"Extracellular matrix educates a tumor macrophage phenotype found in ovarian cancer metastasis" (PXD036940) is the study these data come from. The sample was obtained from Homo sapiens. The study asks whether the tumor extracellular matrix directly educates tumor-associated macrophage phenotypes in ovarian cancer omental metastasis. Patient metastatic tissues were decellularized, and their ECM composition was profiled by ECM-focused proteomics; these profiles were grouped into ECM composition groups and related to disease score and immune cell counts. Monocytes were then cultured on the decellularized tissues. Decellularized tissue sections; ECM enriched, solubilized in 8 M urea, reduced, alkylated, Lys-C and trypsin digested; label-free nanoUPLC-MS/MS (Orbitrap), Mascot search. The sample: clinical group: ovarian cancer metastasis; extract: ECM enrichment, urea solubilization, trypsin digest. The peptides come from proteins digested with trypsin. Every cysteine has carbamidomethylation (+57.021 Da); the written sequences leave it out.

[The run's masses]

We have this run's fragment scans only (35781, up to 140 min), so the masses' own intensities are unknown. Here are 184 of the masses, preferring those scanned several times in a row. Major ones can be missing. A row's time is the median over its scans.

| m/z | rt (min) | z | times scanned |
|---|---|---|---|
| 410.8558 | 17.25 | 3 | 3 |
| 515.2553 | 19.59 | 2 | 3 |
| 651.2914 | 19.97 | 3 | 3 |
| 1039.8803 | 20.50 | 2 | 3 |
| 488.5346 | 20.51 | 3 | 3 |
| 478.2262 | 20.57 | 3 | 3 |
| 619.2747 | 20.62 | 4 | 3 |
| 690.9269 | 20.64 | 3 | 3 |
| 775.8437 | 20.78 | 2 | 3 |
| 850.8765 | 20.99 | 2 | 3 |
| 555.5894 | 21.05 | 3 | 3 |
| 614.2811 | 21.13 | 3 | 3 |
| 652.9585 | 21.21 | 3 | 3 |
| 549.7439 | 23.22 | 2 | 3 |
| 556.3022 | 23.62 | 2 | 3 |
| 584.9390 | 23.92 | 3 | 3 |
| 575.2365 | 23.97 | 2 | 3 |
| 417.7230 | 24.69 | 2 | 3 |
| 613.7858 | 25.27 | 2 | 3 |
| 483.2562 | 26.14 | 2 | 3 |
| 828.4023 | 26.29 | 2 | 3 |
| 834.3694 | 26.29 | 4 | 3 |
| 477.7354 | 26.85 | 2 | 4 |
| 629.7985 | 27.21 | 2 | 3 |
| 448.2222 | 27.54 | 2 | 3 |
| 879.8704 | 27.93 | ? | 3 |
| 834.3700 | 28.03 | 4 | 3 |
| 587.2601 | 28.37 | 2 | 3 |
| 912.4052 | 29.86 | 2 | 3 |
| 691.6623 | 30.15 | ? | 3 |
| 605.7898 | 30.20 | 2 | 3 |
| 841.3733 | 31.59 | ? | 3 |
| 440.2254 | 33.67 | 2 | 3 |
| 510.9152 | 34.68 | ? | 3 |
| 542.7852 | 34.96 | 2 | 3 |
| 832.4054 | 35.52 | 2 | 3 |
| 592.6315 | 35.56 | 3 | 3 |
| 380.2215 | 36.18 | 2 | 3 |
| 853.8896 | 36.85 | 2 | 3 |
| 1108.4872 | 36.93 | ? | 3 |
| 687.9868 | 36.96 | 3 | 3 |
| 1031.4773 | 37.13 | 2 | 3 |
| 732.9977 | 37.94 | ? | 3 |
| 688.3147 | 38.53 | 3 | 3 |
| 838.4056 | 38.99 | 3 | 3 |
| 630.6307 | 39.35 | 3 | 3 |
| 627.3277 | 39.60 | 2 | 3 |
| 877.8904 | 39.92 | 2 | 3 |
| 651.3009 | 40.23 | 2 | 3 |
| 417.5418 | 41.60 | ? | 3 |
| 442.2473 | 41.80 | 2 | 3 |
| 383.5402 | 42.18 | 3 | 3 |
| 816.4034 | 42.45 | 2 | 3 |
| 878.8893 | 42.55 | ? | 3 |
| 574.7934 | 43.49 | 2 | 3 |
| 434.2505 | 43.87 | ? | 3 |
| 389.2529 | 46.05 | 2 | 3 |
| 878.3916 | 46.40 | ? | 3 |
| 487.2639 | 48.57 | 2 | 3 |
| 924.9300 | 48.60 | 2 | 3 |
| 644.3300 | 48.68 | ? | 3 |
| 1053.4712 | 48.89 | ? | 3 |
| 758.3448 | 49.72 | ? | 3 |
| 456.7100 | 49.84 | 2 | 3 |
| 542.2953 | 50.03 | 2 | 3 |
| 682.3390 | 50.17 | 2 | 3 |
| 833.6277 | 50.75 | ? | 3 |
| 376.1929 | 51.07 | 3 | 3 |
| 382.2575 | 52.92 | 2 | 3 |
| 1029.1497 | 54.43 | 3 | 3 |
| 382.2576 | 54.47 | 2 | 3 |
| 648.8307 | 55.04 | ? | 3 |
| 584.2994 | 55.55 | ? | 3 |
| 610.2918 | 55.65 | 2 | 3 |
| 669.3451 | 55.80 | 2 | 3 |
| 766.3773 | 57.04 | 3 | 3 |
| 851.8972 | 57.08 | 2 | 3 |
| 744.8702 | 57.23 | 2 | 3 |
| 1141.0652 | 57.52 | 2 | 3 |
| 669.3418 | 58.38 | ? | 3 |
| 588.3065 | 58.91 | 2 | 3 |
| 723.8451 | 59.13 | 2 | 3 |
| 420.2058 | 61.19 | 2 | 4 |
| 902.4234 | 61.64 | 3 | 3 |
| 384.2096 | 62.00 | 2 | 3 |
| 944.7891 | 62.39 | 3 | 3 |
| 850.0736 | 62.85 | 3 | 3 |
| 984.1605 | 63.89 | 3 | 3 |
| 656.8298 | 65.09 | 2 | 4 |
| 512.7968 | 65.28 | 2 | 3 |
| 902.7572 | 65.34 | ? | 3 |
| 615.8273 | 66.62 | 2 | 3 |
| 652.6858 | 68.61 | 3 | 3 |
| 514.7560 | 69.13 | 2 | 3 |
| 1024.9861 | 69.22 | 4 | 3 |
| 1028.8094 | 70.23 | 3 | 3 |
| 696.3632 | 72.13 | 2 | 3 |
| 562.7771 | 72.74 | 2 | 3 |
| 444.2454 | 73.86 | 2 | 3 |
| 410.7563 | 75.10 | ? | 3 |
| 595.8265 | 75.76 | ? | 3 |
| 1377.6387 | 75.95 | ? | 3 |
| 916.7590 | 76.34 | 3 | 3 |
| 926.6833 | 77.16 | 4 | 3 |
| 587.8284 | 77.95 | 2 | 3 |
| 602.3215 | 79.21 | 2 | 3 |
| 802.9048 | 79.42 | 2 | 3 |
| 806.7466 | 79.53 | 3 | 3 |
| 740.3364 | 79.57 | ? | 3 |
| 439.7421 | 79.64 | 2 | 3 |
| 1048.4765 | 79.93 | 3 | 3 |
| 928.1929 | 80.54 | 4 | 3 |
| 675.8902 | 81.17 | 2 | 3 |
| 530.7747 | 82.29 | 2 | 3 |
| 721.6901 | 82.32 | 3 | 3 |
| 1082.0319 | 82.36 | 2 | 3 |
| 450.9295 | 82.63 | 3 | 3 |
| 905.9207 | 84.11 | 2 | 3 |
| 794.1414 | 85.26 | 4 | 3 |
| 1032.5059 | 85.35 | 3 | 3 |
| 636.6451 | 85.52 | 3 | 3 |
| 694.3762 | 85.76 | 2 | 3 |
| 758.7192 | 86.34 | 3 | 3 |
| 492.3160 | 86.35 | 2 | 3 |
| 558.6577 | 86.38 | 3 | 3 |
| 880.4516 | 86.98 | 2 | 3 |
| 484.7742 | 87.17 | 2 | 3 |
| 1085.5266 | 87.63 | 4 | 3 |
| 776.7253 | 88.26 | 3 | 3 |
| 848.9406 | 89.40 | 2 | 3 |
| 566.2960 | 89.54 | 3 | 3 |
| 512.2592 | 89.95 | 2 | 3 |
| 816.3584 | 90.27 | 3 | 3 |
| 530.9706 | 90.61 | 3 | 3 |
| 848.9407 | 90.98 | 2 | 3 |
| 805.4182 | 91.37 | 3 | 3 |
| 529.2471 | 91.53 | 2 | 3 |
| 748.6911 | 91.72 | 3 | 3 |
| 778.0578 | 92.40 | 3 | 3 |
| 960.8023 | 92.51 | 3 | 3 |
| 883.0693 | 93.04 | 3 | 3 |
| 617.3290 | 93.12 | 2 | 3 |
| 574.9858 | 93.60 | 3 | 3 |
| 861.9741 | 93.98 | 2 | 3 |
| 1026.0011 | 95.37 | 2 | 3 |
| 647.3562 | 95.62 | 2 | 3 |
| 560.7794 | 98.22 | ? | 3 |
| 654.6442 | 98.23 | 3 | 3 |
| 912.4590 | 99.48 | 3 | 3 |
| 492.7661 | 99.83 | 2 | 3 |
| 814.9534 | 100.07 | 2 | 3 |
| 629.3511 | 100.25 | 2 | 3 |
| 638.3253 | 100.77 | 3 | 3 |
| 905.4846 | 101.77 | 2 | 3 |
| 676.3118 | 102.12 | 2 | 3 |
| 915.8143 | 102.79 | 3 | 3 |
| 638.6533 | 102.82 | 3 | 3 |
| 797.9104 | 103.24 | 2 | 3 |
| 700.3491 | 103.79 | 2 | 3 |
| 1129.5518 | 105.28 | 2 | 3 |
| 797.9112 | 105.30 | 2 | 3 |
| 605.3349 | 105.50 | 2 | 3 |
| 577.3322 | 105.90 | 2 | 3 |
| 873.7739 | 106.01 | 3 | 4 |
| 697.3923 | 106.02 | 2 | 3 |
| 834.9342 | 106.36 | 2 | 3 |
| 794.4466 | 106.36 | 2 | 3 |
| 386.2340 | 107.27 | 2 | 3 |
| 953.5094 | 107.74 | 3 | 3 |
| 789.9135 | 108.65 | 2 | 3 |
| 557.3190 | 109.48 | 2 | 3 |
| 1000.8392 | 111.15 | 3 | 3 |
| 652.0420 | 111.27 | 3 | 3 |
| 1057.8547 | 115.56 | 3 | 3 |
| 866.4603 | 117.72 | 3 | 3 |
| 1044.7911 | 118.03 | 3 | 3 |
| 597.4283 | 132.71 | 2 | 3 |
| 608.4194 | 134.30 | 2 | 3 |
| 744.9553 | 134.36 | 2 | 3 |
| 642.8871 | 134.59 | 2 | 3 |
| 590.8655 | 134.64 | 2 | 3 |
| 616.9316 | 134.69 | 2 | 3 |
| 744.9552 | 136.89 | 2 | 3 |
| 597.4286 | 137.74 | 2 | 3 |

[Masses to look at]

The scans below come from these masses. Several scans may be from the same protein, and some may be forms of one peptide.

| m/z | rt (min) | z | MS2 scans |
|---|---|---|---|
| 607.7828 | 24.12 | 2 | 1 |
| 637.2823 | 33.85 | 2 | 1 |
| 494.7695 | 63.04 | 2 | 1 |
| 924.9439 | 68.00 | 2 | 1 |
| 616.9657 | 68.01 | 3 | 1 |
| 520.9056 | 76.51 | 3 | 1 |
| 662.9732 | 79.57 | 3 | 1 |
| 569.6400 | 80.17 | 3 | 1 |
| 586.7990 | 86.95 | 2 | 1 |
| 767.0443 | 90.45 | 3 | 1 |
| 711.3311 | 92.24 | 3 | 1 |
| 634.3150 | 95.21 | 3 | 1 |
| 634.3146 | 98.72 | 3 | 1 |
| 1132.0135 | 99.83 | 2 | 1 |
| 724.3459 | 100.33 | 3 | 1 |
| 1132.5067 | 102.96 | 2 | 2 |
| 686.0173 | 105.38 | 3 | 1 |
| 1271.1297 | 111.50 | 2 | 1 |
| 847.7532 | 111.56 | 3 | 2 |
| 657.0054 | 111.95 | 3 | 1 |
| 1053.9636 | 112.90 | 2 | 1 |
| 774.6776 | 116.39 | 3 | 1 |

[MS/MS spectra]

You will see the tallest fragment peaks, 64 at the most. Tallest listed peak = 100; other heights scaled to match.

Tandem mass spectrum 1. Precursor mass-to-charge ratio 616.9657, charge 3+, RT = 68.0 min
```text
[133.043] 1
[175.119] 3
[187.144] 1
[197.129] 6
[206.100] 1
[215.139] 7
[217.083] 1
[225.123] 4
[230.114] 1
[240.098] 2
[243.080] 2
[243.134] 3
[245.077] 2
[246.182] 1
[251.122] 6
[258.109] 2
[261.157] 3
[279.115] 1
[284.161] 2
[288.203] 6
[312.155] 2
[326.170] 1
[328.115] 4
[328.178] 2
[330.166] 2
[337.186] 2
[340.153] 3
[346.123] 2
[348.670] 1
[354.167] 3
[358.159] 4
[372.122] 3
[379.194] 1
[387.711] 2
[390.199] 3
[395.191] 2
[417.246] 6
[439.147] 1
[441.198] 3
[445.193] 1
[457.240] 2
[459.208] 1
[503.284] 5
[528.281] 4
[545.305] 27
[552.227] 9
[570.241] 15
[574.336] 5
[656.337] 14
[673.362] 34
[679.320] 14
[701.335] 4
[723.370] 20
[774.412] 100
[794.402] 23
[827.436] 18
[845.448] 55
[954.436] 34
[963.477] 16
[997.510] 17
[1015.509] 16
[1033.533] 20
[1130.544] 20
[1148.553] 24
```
Match: ELEDTLDSTATQQELR, 0.99
Protein: Myosin-11 (MYH11, P35749)
What each peak is: {"175.12": "y1", "215.14": "a2", "217.08": "internal DT", "225.12": "b2-H2O", "230.11": "internal TQ", "240.10": "internal QE-H2O", "243.13": "b2", "245.08": "internal ED", "258.11": "internal QE", "288.20": "y2", "312.16": "internal DTL-H2O", "328.12": "internal EDT-H2O", "328.18": "y5-H2O²⁺", "330.17": "internal DTL", "337.19": "y5²⁺", "340.15": "internal LED-H2O", "346.12": "internal EDT", "354.17": "b3-H2O", "358.16": "internal LED", "379.19": "y6-NH3²⁺", "387.71": "y6²⁺", "417.25": "y3", "445.19": "internal DTLD", "459.21": "internal LEDT", "528.28": "y4-NH3", "545.31": "y4", "570.24": "b5-H2O", "656.34": "y5-NH3", "673.36": "y5", "701.34": "b6", "774.41": "y6", "827.44": "y7-H2O", "845.45": "y7", "1015.51": "y9-H2O", "1033.53": "y9", "1130.54": "y10-H2O", "1148.55": "y10"}

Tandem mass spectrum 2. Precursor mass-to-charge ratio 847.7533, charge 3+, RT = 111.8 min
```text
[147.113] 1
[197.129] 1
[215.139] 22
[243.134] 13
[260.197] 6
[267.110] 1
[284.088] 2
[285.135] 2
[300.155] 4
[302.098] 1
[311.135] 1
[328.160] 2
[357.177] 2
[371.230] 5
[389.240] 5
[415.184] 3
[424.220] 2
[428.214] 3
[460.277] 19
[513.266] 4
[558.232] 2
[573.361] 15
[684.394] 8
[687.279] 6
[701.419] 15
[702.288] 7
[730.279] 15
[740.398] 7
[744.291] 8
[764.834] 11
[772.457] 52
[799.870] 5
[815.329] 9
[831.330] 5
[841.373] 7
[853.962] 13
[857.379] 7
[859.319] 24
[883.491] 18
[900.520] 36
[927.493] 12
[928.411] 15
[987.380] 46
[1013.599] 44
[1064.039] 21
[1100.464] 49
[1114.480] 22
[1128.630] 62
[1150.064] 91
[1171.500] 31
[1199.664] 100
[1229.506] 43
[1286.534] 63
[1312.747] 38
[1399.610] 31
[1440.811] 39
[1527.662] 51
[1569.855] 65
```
Match: LEGDASDFHEQIADLQAQIAELK, 0.99
Protein: Myosin-11 (MYH11, P35749)
What each peak is: {"147.11": "y1", "215.14": "a2", "243.13": "b2", "260.20": "y2", "267.11": "internal HE", "284.09": "internal EGD-H2O", "285.14": "internal FH", "300.16": "b3", "302.10": "internal EGD", "328.16": "internal QAQ", "357.18": "internal DLQ", "371.23": "y3-H2O", "389.24": "y3", "415.18": "b4", "428.21": "internal QIAD", "460.28": "y4", "573.36": "y5", "684.39": "y6-NH3", "701.42": "y6", "764.83": "b14²⁺", "772.46": "y7", "853.96": "y15²⁺", "883.49": "y8-NH3", "900.52": "y8", "927.49": "y16²⁺", "1013.60": "y9", "1064.04": "y19²⁺", "1128.63": "y10", "1150.06": "y21²⁺", "1199.66": "y11", "1229.51": "b11", "1312.75": "y12", "1440.81": "y13", "1569.86": "y14"}

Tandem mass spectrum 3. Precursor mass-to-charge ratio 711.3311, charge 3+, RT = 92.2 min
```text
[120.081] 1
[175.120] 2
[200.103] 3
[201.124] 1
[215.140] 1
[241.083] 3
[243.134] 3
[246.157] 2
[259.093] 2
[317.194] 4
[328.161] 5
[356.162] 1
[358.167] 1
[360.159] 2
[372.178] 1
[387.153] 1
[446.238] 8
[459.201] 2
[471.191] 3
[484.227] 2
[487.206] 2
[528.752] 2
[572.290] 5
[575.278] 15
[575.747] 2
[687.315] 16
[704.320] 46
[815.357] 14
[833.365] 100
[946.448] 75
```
Match: AQQMLDLEEQLEEEEAAR, 0.99
Protein: Myosin-11 (MYH11, P35749)
What each peak is: {"175.12": "y1", "200.10": "b2", "215.14": "internal LE-CO", "241.08": "internal EE-H2O", "243.13": "internal LE", "246.16": "y2", "259.09": "internal EE", "317.19": "y3", "328.16": "b3", "360.16": "internal MLD", "372.18": "internal LEE", "387.15": "internal EEQ", "446.24": "y4", "459.20": "b4", "487.21": "internal DLEE", "528.75": "y9-H2O²⁺", "572.29": "b5", "575.28": "y5", "687.32": "b6", "704.32": "y6", "815.36": "y7-H2O", "833.37": "y7", "946.45": "y8"}

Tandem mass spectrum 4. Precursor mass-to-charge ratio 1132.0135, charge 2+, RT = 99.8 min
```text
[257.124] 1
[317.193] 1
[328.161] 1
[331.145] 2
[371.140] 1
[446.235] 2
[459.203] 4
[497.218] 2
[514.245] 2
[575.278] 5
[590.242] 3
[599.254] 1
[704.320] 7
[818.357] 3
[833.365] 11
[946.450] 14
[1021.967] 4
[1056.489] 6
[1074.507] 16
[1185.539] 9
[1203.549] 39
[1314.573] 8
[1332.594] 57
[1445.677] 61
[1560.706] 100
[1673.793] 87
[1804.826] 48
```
Against scan 3, the neutral mass is about 131.04 Da heavier. Shared peaks include that scan's y3, y4, y5, y6, y7 and y8. Shifted by that mass: that scan's b2 to 331.15 (b3 here), b3 to 459.20 (b4 here), b4 to 590.24 (b5 here), b6 to 818.36 (b7 here).
Match: MAQQMLDLEEQLEEEEAAR, 0.99
Protein: Myosin-11 (MYH11, P35749)
What each peak is: {"257.12": "internal QQ", "317.19": "y3", "328.16": "internal AQQ", "331.15": "b3", "446.24": "y4", "459.20": "b4", "575.28": "y5", "590.24": "b5", "704.32": "y6", "818.36": "b7", "833.37": "y7", "946.45": "y8", "1021.97": "y17-H2O²⁺", "1056.49": "y9-H2O", "1074.51": "y9", "1185.54": "y10-H2O", "1203.55": "y10", "1314.57": "y11-H2O", "1332.59": "y11", "1445.68": "y12", "1560.71": "y13", "1673.79": "y14", "1804.83": "y15"}

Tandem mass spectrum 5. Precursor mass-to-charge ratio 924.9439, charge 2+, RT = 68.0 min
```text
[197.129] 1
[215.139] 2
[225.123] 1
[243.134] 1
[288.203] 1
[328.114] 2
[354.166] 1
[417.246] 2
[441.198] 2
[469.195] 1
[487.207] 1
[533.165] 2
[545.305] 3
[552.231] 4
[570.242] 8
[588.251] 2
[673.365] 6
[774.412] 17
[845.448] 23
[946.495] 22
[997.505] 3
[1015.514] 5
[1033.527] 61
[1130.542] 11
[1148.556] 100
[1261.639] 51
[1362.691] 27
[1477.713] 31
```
The same neutral mass as scan 1, at another charge and at about the same time. The peaks in common include scan 1's y2, y3, y4, y5, y6, y7, y9 and y10.
Match: ELEDTLDSTATQQELR, 0.99
Protein: Myosin-11 (MYH11, P35749)
What each peak is: {"215.14": "a2", "225.12": "b2-H2O", "243.13": "b2", "288.20": "y2", "354.17": "b3-H2O", "417.25": "y3", "469.20": "b4-H2O", "487.21": "b4", "545.31": "y4", "570.24": "b5-H2O", "588.25": "b5", "673.37": "y5", "774.41": "y6", "845.45": "y7", "946.50": "y8", "1015.51": "y9-H2O", "1033.53": "y9", "1130.54": "y10-H2O", "1148.56": "y10", "1261.64": "y11", "1362.69": "y12", "1477.71": "y13"}

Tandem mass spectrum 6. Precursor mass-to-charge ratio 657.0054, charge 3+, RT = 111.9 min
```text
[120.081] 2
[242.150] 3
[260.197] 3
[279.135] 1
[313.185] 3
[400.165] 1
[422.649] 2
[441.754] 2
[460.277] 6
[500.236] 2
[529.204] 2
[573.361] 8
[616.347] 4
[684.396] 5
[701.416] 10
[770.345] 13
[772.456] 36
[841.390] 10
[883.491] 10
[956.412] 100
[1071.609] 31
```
Relative to scan 2, the neutral mass is about 572.24 Da lighter. The peaks in common include scan 2's y2, y4, y5, y6 and y7.
Match: DFHEQIADLQAQIAELK, 0.99
Protein: Myosin-11 (MYH11, P35749)
What each peak is: {"120.08": "imm F", "242.15": "internal QI", "260.20": "y2", "313.19": "internal QIA", "400.17": "b3", "441.75": "y8-H2O²⁺", "460.28": "y4", "529.20": "b4", "573.36": "y5", "684.40": "y6-NH3", "701.42": "y6", "770.35": "b6", "772.46": "y7", "841.39": "b7", "883.49": "y8-NH3", "956.41": "b8"}

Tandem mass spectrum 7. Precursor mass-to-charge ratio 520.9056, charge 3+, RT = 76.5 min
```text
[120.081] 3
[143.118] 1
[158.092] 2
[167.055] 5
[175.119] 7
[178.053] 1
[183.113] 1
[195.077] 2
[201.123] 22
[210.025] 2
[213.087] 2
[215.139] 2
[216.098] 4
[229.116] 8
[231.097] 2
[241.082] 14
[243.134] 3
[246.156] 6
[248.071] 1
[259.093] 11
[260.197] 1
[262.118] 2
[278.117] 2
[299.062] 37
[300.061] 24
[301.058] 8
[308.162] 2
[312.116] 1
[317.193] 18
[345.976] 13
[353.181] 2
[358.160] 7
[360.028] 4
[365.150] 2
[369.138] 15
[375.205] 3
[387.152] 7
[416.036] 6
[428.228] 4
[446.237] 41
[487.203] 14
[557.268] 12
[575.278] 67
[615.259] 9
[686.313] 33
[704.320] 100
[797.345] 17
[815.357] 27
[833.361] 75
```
Against scan 3, the neutral mass is about 571.28 Da lighter. Shared peaks include that scan's y1, y2, y3, y4, y5, y6 and y7.
Match: DLEEQLEEEEAAR, 0.99
Protein: Myosin-11 (MYH11, P35749)
What each peak is: {"158.09": "y1-NH3", "175.12": "y1", "201.12": "a2", "215.14": "internal LE-CO", "229.12": "b2", "231.10": "internal EE-CO", "241.08": "internal EE-H2O", "243.13": "internal LE", "246.16": "y2", "259.09": "internal EE", "317.19": "y3", "358.16": "b3", "369.14": "internal EEQ-H2O", "387.15": "internal EEQ", "428.23": "y4-H2O", "446.24": "y4", "487.20": "b4", "557.27": "y5-H2O", "575.28": "y5", "615.26": "b5", "686.31": "y6-H2O", "704.32": "y6", "815.36": "y7-H2O", "833.36": "y7"}

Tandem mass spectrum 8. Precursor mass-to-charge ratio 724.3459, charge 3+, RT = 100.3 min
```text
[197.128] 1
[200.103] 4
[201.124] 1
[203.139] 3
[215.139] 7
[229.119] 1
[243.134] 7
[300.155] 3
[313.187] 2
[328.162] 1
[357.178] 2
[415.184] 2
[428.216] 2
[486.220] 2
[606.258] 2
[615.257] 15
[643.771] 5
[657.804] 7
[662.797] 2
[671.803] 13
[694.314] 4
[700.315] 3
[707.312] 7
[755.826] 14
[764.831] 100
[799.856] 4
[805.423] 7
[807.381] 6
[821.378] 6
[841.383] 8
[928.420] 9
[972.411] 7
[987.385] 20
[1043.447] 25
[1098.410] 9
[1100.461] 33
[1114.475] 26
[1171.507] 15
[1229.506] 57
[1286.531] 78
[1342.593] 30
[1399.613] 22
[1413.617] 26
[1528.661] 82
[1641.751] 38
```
Compared with scan 2, this peptide measures about 370.22 Da lighter. Recurring here: scan 2's b2, b3, b4, b11 and b14²⁺. Moved by the same mass: scan 2's y5 to 203.14 (y2 here).
Match: LEGDASDFHEQIADLQAQIA, 0.99
Protein: Myosin-11 (MYH11, P35749)
What each peak is: {"200.10": "internal QA", "201.12": "internal DL-CO", "203.14": "y2", "215.14": "a2", "229.12": "internal DL", "243.13": "b2", "300.16": "b3", "313.19": "y3-H2O", "328.16": "internal QAQ", "357.18": "internal DLQ", "415.18": "b4", "428.22": "internal QIAD", "486.22": "b5", "606.26": "b11-H2O²⁺", "615.26": "b11²⁺", "662.80": "b12-H2O²⁺", "671.80": "b12²⁺", "707.31": "b13²⁺", "755.83": "b14-H2O²⁺", "764.83": "b14²⁺", "821.38": "b15²⁺", "972.41": "b9", "1229.51": "b11", "1342.59": "b12", "1413.62": "b13", "1528.66": "b14", "1641.75": "b15"}

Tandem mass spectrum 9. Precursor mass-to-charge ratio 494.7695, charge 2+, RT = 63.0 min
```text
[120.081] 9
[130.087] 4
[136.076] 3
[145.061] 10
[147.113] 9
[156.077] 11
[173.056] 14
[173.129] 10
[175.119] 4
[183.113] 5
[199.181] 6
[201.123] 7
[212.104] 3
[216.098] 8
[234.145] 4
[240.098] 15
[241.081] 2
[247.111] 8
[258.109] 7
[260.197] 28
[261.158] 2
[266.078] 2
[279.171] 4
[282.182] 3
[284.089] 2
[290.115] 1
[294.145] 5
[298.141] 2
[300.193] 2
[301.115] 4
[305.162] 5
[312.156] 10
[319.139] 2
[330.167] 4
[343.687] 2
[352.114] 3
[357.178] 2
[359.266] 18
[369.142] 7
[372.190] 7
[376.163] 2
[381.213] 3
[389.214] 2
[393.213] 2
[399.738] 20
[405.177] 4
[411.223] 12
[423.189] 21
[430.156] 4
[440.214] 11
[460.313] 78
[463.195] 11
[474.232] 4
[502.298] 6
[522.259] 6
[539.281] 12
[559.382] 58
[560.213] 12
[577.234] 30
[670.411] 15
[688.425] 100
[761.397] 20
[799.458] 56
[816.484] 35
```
Match: [Carbamyl]-EQEVTVLK, 0.90
Protein: Myosin-11 (MYH11, P35749)
What each peak is: {"130.09": "y1-NH3", "145.06": "a1", "147.11": "y1", "173.06": "b1", "173.13": "internal VT-CO", "183.11": "internal VT-H2O", "201.12": "internal VT", "240.10": "internal QE-H2O", "258.11": "internal QE", "260.20": "y2", "282.18": "internal VTV-H2O", "284.09": "b2-NH3", "300.19": "internal VTV", "301.12": "b2", "312.16": "internal EVT-H2O", "330.17": "internal EVT", "357.18": "internal QEV", "359.27": "y3", "399.74": "y7-H2O²⁺", "430.16": "b3", "460.31": "y4", "559.38": "y5", "670.41": "y6-H2O", "688.43": "y6", "799.46": "y7-NH3", "816.48": "y7"}

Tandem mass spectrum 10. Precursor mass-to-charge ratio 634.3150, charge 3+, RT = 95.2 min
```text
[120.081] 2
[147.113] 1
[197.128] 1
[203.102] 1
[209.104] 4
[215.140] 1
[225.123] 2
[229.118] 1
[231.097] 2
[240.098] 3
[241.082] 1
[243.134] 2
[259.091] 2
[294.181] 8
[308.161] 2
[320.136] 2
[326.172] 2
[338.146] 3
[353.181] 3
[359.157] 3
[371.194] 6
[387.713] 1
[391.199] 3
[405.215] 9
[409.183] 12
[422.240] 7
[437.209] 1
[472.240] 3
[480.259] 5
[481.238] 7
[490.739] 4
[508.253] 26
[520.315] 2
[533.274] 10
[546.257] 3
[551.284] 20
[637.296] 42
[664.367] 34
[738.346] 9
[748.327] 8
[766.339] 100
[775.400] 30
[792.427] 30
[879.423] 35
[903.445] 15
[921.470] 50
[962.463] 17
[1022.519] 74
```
Match: HAQ[Deamidated]AVEELTEQLEQFK, 0.99
Protein: Myosin-11 (MYH11, P35749)
What each peak is: {"120.08": "imm F", "147.11": "y1", "197.13": "internal LT-H2O", "203.10": "internal TE-CO", "209.10": "b2", "215.14": "internal LT", "225.12": "internal EL-H2O", "229.12": "internal VE", "231.10": "internal TE", "241.08": "internal EE-H2O", "243.13": "internal EL", "259.09": "internal EE", "294.18": "y2", "320.14": "b3-H2O", "338.15": "b3", "353.18": "internal EQL-H2O", "359.16": "internal TEQ", "371.19": "internal EQL", "387.71": "y6-H2O²⁺", "405.22": "y3-NH3", "409.18": "b4", "422.24": "y3", "472.24": "internal LTEQ", "480.26": "a5", "490.74": "b9²⁺", "508.25": "b5", "533.27": "y4-H2O", "546.26": "b10-H2O²⁺", "551.28": "y4", "637.30": "b6", "664.37": "y5", "738.35": "a7", "748.33": "b7-H2O", "766.34": "b7", "775.40": "y6-NH3", "792.43": "y6", "879.42": "b8", "921.47": "y7", "962.46": "b9-H2O", "1022.52": "y8"}

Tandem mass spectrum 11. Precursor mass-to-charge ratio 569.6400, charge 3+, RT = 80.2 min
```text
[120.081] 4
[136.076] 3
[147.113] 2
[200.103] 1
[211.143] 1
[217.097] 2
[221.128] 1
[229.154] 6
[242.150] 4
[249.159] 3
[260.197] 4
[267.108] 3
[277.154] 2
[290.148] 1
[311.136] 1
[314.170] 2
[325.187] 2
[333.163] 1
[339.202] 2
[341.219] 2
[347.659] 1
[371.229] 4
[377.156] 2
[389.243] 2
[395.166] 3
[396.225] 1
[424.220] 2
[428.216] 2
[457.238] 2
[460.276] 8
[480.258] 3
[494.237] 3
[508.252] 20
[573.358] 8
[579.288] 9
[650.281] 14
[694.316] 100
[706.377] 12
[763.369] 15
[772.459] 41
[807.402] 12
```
Compared with scan 6, this peptide measures about 262.10 Da lighter. The peaks in common include scan 6's y2, y4, y5 and y7. Shifted by that mass: that scan's b4 to 267.11 (b2 here), b6 to 508.25 (b4 here), b7 to 579.29 (b5 here), b8 to 694.32 (b6 here).
Match: HEQIADLQAQIAELK, 0.99
Protein: Myosin-11 (MYH11, P35749)
What each peak is: {"147.11": "y1", "200.10": "internal QA", "242.15": "internal QI", "260.20": "y2", "267.11": "b2", "290.15": "b5²⁺", "314.17": "internal IAE", "347.66": "b6²⁺", "371.23": "y3-H2O", "377.16": "b3-H2O", "389.24": "y3", "395.17": "b3", "428.22": "internal QIAD", "460.28": "y4", "480.26": "a4", "508.25": "b4", "573.36": "y5", "579.29": "b5", "694.32": "b6", "772.46": "y7", "807.40": "b7"}

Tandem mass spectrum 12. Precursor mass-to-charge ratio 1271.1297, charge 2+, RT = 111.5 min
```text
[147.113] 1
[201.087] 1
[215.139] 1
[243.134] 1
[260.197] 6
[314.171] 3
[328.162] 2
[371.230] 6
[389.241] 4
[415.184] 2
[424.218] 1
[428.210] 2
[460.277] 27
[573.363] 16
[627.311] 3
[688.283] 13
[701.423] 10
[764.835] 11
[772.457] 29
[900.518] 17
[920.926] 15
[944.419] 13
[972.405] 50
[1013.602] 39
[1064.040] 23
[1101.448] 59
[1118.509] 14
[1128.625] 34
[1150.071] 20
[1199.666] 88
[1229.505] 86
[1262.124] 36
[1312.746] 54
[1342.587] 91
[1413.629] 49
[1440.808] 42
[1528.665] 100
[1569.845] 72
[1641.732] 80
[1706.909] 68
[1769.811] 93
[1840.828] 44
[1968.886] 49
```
The same neutral mass as scan 2, at another charge and at about the same time. The peaks in common include scan 2's y9, y10, y11, y12, y13, y14, y19²⁺ and y21²⁺.
Match: LEGDASDFHEQIADLQAQIAELK, 0.99
Protein: Myosin-11 (MYH11, P35749)
What each peak is: {"147.11": "y1", "201.09": "internal AE", "215.14": "a2", "243.13": "b2", "260.20": "y2", "314.17": "internal IAE", "328.16": "internal QAQ", "371.23": "y3-H2O", "389.24": "y3", "415.18": "b4", "460.28": "y4", "573.36": "y5", "688.28": "b7", "701.42": "y6", "764.84": "b14²⁺", "772.46": "y7", "900.52": "y8", "920.93": "b17²⁺", "972.41": "b9", "1013.60": "y9", "1064.04": "y19²⁺", "1101.45": "b10", "1128.63": "y10", "1150.07": "y21²⁺", "1199.67": "y11", "1229.51": "b11", "1262.12": "precursor-H2O²⁺", "1312.75": "y12", "1342.59": "b12", "1413.63": "b13", "1440.81": "y13", "1528.67": "b14", "1569.85": "y14", "1641.73": "b15", "1706.91": "y15", "1769.81": "b16", "1840.83": "b17", "1968.89": "b18"}

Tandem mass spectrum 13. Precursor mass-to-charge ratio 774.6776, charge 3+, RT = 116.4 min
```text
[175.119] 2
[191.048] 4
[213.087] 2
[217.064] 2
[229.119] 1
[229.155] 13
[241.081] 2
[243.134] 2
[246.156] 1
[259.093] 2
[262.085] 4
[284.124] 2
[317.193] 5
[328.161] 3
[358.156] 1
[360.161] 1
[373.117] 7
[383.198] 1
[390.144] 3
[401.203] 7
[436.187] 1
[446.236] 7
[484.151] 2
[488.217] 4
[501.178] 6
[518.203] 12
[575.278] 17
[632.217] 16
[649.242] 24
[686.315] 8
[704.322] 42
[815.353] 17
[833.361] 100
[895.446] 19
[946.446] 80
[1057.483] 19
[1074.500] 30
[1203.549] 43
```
Relative to scan 4, the neutral mass is about 59.00 Da heavier. Recurring here: scan 4's y3, y4, y5, y6, y7, y8, y9 and y10. Shifted by that mass: scan 4's b3 to 390.14, b4 to 518.20, b5 to 649.24.
Match: [Carbamyl]-M[Oxidation]AQQMLDLEEQLEEEEAAR, 0.85
Protein: Myosin-11 (MYH11, P35749)
What each peak is: {"175.12": "y1", "191.05": "b1", "229.12": "internal LD", "241.08": "internal EE-H2O", "243.13": "internal LE", "246.16": "y2", "259.09": "internal EE", "262.09": "b2", "317.19": "y3", "328.16": "internal AQQ", "360.16": "internal MLD", "373.12": "b3-NH3", "390.14": "b3", "446.24": "y4", "488.22": "internal QMLD", "501.18": "b4-NH3", "518.20": "b4", "575.28": "y5", "632.22": "b5-NH3", "649.24": "b5", "686.32": "y6-H2O", "704.32": "y6", "815.35": "y7-H2O", "833.36": "y7", "946.45": "y8", "1057.48": "y9-NH3", "1074.50": "y9", "1203.55": "y10"}

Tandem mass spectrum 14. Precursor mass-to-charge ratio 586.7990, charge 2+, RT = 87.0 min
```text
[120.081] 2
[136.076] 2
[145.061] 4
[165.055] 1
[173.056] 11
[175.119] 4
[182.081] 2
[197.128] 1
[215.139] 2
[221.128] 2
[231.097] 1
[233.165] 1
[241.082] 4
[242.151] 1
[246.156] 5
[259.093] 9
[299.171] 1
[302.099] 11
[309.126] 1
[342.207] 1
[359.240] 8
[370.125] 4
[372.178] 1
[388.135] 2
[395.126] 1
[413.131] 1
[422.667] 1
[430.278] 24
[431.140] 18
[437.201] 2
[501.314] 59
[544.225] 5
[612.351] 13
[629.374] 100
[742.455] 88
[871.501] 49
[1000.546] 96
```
Match: [Carbamyl]-EEELQAALAR, 0.90
Protein: Myosin-11 (MYH11, P35749) (or a close relative)
What each peak is: {"145.06": "a1", "173.06": "b1", "175.12": "y1", "231.10": "internal EE-CO", "241.08": "internal EE-H2O", "242.15": "internal LQ", "246.16": "y2", "259.09": "internal EE", "302.10": "b2", "359.24": "y3", "372.18": "internal EEL", "413.13": "b3-H2O", "430.28": "y4", "431.14": "b3", "501.31": "y5", "544.23": "b4", "612.35": "y6-NH3", "629.37": "y6", "742.46": "y7", "871.50": "y8", "1000.55": "y9"}

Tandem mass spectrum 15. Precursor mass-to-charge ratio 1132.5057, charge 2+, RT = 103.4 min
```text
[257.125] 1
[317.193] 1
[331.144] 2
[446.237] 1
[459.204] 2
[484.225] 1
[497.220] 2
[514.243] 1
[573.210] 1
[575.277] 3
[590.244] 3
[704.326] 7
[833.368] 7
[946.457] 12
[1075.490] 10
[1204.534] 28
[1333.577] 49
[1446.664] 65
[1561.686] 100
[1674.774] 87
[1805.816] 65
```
Against scan 4, this peptide measures about 0.98 Da heavier. The peaks in common include that scan's b4, b5, y3, y4, y5, y6, y7 and y8. Shifted by that mass: scan 4's y9 to 1075.49, y10 to 1204.53, y11 to 1333.58, y12 to 1446.66, y13 to 1561.69.
Match: MAQQMLDLEEQ[Deamidated]LEEEEAAR, 0.99
Protein: Myosin-11 (MYH11, P35749)
What each peak is: {"257.13": "internal QQ", "317.19": "y3", "331.14": "b3", "446.24": "y4", "459.20": "b4", "575.28": "y5", "590.24": "b5", "704.33": "y6", "833.37": "y7", "946.46": "y8", "1075.49": "y9", "1204.53": "y10", "1333.58": "y11", "1446.66": "y12", "1561.69": "y13", "1674.77": "y14", "1805.82": "y15"}

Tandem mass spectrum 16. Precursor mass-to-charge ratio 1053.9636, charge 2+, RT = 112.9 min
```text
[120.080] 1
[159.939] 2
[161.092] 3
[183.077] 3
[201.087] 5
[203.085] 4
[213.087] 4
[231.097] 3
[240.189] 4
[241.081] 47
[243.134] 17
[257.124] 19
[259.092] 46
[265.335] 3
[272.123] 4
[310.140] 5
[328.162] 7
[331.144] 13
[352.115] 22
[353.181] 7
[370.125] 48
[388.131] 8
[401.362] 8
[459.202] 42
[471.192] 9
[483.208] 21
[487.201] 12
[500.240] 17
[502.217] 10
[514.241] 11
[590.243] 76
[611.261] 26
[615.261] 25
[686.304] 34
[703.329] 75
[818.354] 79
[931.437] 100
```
Compared with scan 4, the neutral mass is about 156.10 Da lighter. Recurring here: scan 4's b3, b4, b5 and b7. Shifted by that mass: scan 4's y3 to 161.09 (y2 here).
Match: MAQQMLDLEEQLEEEEAA, 0.90
Protein: Myosin-11 (MYH11, P35749)
What each peak is: {"161.09": "y2", "183.08": "internal EA-H2O", "201.09": "internal EA", "203.09": "b2", "231.10": "internal EE-CO", "241.08": "internal EE-H2O", "243.13": "internal LE", "257.12": "internal QQ", "259.09": "internal EE", "272.12": "y3-H2O", "328.16": "internal AQQ", "331.14": "b3", "459.20": "b4", "487.20": "internal DLEE", "590.24": "b5", "686.30": "b6-NH3", "703.33": "b6", "818.35": "b7", "931.44": "b8"}

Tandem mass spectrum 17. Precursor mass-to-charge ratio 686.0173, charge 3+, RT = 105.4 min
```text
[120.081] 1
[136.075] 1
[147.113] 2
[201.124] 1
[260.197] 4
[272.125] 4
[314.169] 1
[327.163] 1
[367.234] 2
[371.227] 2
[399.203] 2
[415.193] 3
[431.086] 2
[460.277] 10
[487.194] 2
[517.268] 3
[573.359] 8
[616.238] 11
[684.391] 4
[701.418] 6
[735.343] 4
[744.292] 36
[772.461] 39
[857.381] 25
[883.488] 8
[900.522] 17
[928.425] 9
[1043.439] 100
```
Against scan 6, this peptide measures about 87.04 Da heavier. Recurring here: that scan's y2, y4, y5, y6 and y7. Moved by the same mass: that scan's b3 to 487.19 (b4 here), b4 to 616.24 (b5 here), b6 to 857.38 (b7 here), b7 to 928.43 (b8 here), b8 to 1043.44 (b9 here).
Match: SDFHEQIADLQAQIAELK, 0.99
Protein: Myosin-11 (MYH11, P35749)
What each peak is: {"120.08": "imm F", "147.11": "y1", "260.20": "y2", "314.17": "internal IAE", "371.23": "y3-H2O", "460.28": "y4", "487.19": "b4", "573.36": "y5", "616.24": "b5", "684.39": "y6-NH3", "701.42": "y6", "744.29": "b6", "772.46": "y7", "857.38": "b7", "883.49": "y8-NH3", "900.52": "y8", "928.43": "b8", "1043.44": "b9"}

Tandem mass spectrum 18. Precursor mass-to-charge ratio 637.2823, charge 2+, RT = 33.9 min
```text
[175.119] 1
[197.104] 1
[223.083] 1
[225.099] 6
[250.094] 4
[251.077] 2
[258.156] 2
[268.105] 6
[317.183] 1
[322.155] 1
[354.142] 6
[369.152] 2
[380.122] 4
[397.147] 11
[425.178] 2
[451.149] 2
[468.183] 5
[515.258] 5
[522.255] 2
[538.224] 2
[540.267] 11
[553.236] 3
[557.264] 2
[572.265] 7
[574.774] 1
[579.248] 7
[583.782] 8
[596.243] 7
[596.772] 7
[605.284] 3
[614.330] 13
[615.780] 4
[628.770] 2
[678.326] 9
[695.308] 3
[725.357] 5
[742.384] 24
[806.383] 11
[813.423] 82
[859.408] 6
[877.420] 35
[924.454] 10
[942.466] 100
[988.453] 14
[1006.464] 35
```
Match: [Carbamyl]-SHEAQVQEM[Oxidation]R, 0.90
Protein: Myosin-11 (MYH11, P35749)
What each peak is: {"175.12": "y1", "250.09": "b2-H2O", "258.16": "y2-CH4SO", "268.11": "b2", "322.16": "y2", "369.15": "a3", "397.15": "b3", "468.18": "b4", "515.26": "y4-CH4SO", "540.27": "y9-CH4SO²⁺", "572.27": "y9²⁺", "596.24": "b5", "605.28": "precursor-CH4SO²⁺", "614.33": "y5-CH4SO", "628.77": "precursor-NH3²⁺", "678.33": "y5", "695.31": "b6", "742.38": "y6-CH4SO", "806.38": "y6", "813.42": "y7-CH4SO", "859.41": "y7-H2O", "877.42": "y7", "942.47": "y8-CH4SO", "988.45": "y8-H2O", "1006.46": "y8"}

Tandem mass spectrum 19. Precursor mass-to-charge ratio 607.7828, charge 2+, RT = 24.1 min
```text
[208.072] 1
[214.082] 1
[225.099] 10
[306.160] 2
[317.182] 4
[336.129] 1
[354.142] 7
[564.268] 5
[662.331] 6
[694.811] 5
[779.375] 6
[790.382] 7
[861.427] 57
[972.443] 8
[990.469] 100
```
Match: SHEAQVQEMR, 0.99
Protein: Myosin-11 (MYH11, P35749)
What each peak is: {"225.10": "b2", "306.16": "y2", "336.13": "b3-H2O", "354.14": "b3", "564.27": "y9²⁺", "662.33": "y5", "790.38": "y6", "861.43": "y7", "990.47": "y8"}

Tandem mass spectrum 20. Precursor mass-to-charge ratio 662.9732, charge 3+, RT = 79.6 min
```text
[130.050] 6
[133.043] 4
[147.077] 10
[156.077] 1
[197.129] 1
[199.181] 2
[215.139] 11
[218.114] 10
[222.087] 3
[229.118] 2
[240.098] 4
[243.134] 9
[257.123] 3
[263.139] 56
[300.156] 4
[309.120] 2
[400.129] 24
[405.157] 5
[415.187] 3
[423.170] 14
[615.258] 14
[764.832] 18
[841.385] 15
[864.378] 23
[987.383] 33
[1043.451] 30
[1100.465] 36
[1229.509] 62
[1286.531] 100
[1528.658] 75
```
Compared with scan 8, this peptide measures about 184.12 Da lighter. Shared peaks include scan 8's b2, b3, b4, b11, b11²⁺, b14 and b14²⁺.
Match: LEGDASDFHEQIADLQAQ, 0.90
Protein: Myosin-11 (MYH11, P35749)
What each peak is: {"130.05": "y1-NH3", "147.08": "y1", "215.14": "a2", "218.11": "y2", "229.12": "internal DL", "243.13": "b2", "300.16": "b3", "415.19": "b4", "615.26": "b11²⁺", "764.83": "b14²⁺", "864.38": "y16-NH3²⁺", "1229.51": "b11", "1528.66": "b14"}

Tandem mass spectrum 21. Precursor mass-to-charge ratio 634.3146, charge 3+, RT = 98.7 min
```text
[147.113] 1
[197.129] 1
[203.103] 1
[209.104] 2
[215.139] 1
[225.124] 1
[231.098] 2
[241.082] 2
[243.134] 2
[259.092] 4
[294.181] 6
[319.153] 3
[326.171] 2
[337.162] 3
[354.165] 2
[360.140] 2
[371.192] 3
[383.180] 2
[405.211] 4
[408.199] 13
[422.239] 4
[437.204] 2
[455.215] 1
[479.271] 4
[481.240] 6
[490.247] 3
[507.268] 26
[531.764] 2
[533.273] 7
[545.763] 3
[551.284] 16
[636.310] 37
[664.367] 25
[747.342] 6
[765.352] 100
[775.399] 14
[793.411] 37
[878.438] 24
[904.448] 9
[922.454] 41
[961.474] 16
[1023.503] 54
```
Same precursor as scan 10, but 4 min later. A modification may sit on another residue here, which would move the fragments between the two sites. The peaks in common include scan 10's b2, y1, y2, y3, y4 and y5.
Match: HAQAVEELTEQ[Deamidated]LEQFK, 0.99
Protein: Myosin-11 (MYH11, P35749)
What each peak is: {"147.11": "y1", "197.13": "internal LT-H2O", "203.10": "internal TE-CO", "209.10": "b2", "215.14": "internal LT", "225.12": "internal EL-H2O", "231.10": "internal TE", "241.08": "internal EE-H2O", "243.13": "internal EL", "259.09": "internal EE", "294.18": "y2", "319.15": "b3-H2O", "337.16": "b3", "360.14": "internal TEQ[Deamidated]", "371.19": "internal LEQ", "383.18": "b7²⁺", "405.21": "y3-NH3", "408.20": "b4", "422.24": "y3", "479.27": "a5", "481.24": "b9-H2O²⁺", "490.25": "b9²⁺", "507.27": "b5", "533.27": "y4-H2O", "545.76": "b10-H2O²⁺", "551.28": "y4", "636.31": "b6", "664.37": "y5", "747.34": "b7-H2O", "765.35": "b7", "775.40": "y6-H2O", "793.41": "y6", "878.44": "b8", "904.45": "y7-H2O", "922.45": "y7", "961.47": "b9-H2O", "1023.50": "y8"}

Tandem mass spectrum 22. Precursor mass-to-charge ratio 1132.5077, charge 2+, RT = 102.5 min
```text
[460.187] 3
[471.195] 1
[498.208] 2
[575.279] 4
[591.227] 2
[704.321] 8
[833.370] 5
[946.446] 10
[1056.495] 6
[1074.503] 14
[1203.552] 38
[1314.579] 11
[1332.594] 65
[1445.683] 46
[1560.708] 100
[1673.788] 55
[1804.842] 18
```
The same precursor as scan 15. A modification may sit on another residue here, which would move the fragments between the two sites. Shared peaks include scan 15's y5, y7 and y8.
Match: MAQ[Deamidated]QMLDLEEQLEEEEAAR, 0.60; or MAQQ[Deamidated]MLDLEEQLEEEEAAR, 0.40
Protein: Myosin-11 (MYH11, P35749)
What each peak is, taking the likeliest candidate: {"460.19": "b4", "575.28": "y5", "591.23": "b5", "704.32": "b6", "833.37": "y7", "946.45": "y8", "1056.50": "y9-H2O", "1074.50": "y9", "1203.55": "y10", "1314.58": "y11-H2O", "1332.59": "y11", "1445.68": "y12", "1560.71": "b13", "1673.79": "y14", "1804.84": "y15"}

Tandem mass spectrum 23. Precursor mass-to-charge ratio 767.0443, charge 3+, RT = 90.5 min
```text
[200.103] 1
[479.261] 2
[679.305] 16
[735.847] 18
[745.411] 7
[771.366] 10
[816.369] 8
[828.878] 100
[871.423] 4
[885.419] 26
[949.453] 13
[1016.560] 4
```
Relative to scan 8, the neutral mass is about 128.10 Da heavier. Moved by the same mass, divided by the ion's charge: scan 8's b11²⁺ to 679.31 (b12²⁺ here), b12²⁺ to 735.85 (b13²⁺ here), b13²⁺ to 771.37 (b14²⁺ here), b14²⁺ to 828.88 (b15²⁺ here), b15²⁺ to 885.42 (b16²⁺ here).
Match: KLEGDASDFHEQIADLQAQIA, 0.90
Protein: Myosin-11 (MYH11, P35749)
What each peak is: {"200.10": "internal QA", "679.31": "b12²⁺", "735.85": "b13²⁺", "771.37": "b14²⁺", "816.37": "b8", "828.88": "b15²⁺", "885.42": "b16²⁺", "949.45": "b17²⁺"}

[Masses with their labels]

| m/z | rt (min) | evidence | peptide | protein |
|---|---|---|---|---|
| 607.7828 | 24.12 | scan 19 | SHEAQVQEMR | MYH11 |
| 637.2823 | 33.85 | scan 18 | [Carbamyl]-SHEAQVQEM[Oxidation]R | MYH11 |
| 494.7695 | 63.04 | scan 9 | [Carbamyl]-EQEVTVLK | MYH11 |
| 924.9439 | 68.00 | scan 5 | ELEDTLDSTATQQELR | MYH11 |
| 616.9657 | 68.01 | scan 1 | ELEDTLDSTATQQELR | MYH11 |
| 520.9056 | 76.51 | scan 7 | DLEEQLEEEEAAR | MYH11 |
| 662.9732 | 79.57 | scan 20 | LEGDASDFHEQIADLQAQ | MYH11 |
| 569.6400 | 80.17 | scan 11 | HEQIADLQAQIAELK | MYH11 |
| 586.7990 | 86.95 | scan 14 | [Carbamyl]-EEELQAALAR | MYH11 (or a close relative) |
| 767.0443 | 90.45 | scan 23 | KLEGDASDFHEQIADLQAQIA | MYH11 |
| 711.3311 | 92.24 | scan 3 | AQQMLDLEEQLEEEEAAR | MYH11 |
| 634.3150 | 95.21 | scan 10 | HAQ[Deamidated]AVEELTEQLEQFK | MYH11 |
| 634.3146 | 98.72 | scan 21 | HAQAVEELTEQ[Deamidated]LEQFK | MYH11 |
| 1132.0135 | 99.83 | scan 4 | MAQQMLDLEEQLEEEEAAR | MYH11 |
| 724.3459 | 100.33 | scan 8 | LEGDASDFHEQIADLQAQIA | MYH11 |
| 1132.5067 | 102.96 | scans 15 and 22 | MAQQMLDLEEQ[Deamidated]LEEEEAAR | MYH11 |
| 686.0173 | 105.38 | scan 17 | SDFHEQIADLQAQIAELK | MYH11 |
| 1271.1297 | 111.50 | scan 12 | LEGDASDFHEQIADLQAQIAELK | MYH11 |
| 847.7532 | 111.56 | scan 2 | LEGDASDFHEQIADLQAQIAELK | MYH11 |
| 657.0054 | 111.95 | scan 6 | DFHEQIADLQAQIAELK | MYH11 |
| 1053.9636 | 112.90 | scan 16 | MAQQMLDLEEQLEEEEAA | MYH11 |
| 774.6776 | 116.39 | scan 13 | [Carbamyl]-M[Oxidation]AQQMLDLEEQLEEEEAAR | MYH11 |

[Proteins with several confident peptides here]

- Scans 1, 2, 3, 4, 5, 6, 7, 8, 9, 10, 11, 12, 13, 14, 15, 16, 17, 18, 19, 20, 21, 22 and 23: 16 peptides of Myosin-11 (MYH11, P35749). These scans cover residues 948-966, 1059-1082, 1089-1098, 1154-1169, 1173-1180, 1189-1198 and 1201-1216 of its 1972 residues. 1 of the peptides could also come from a close relative.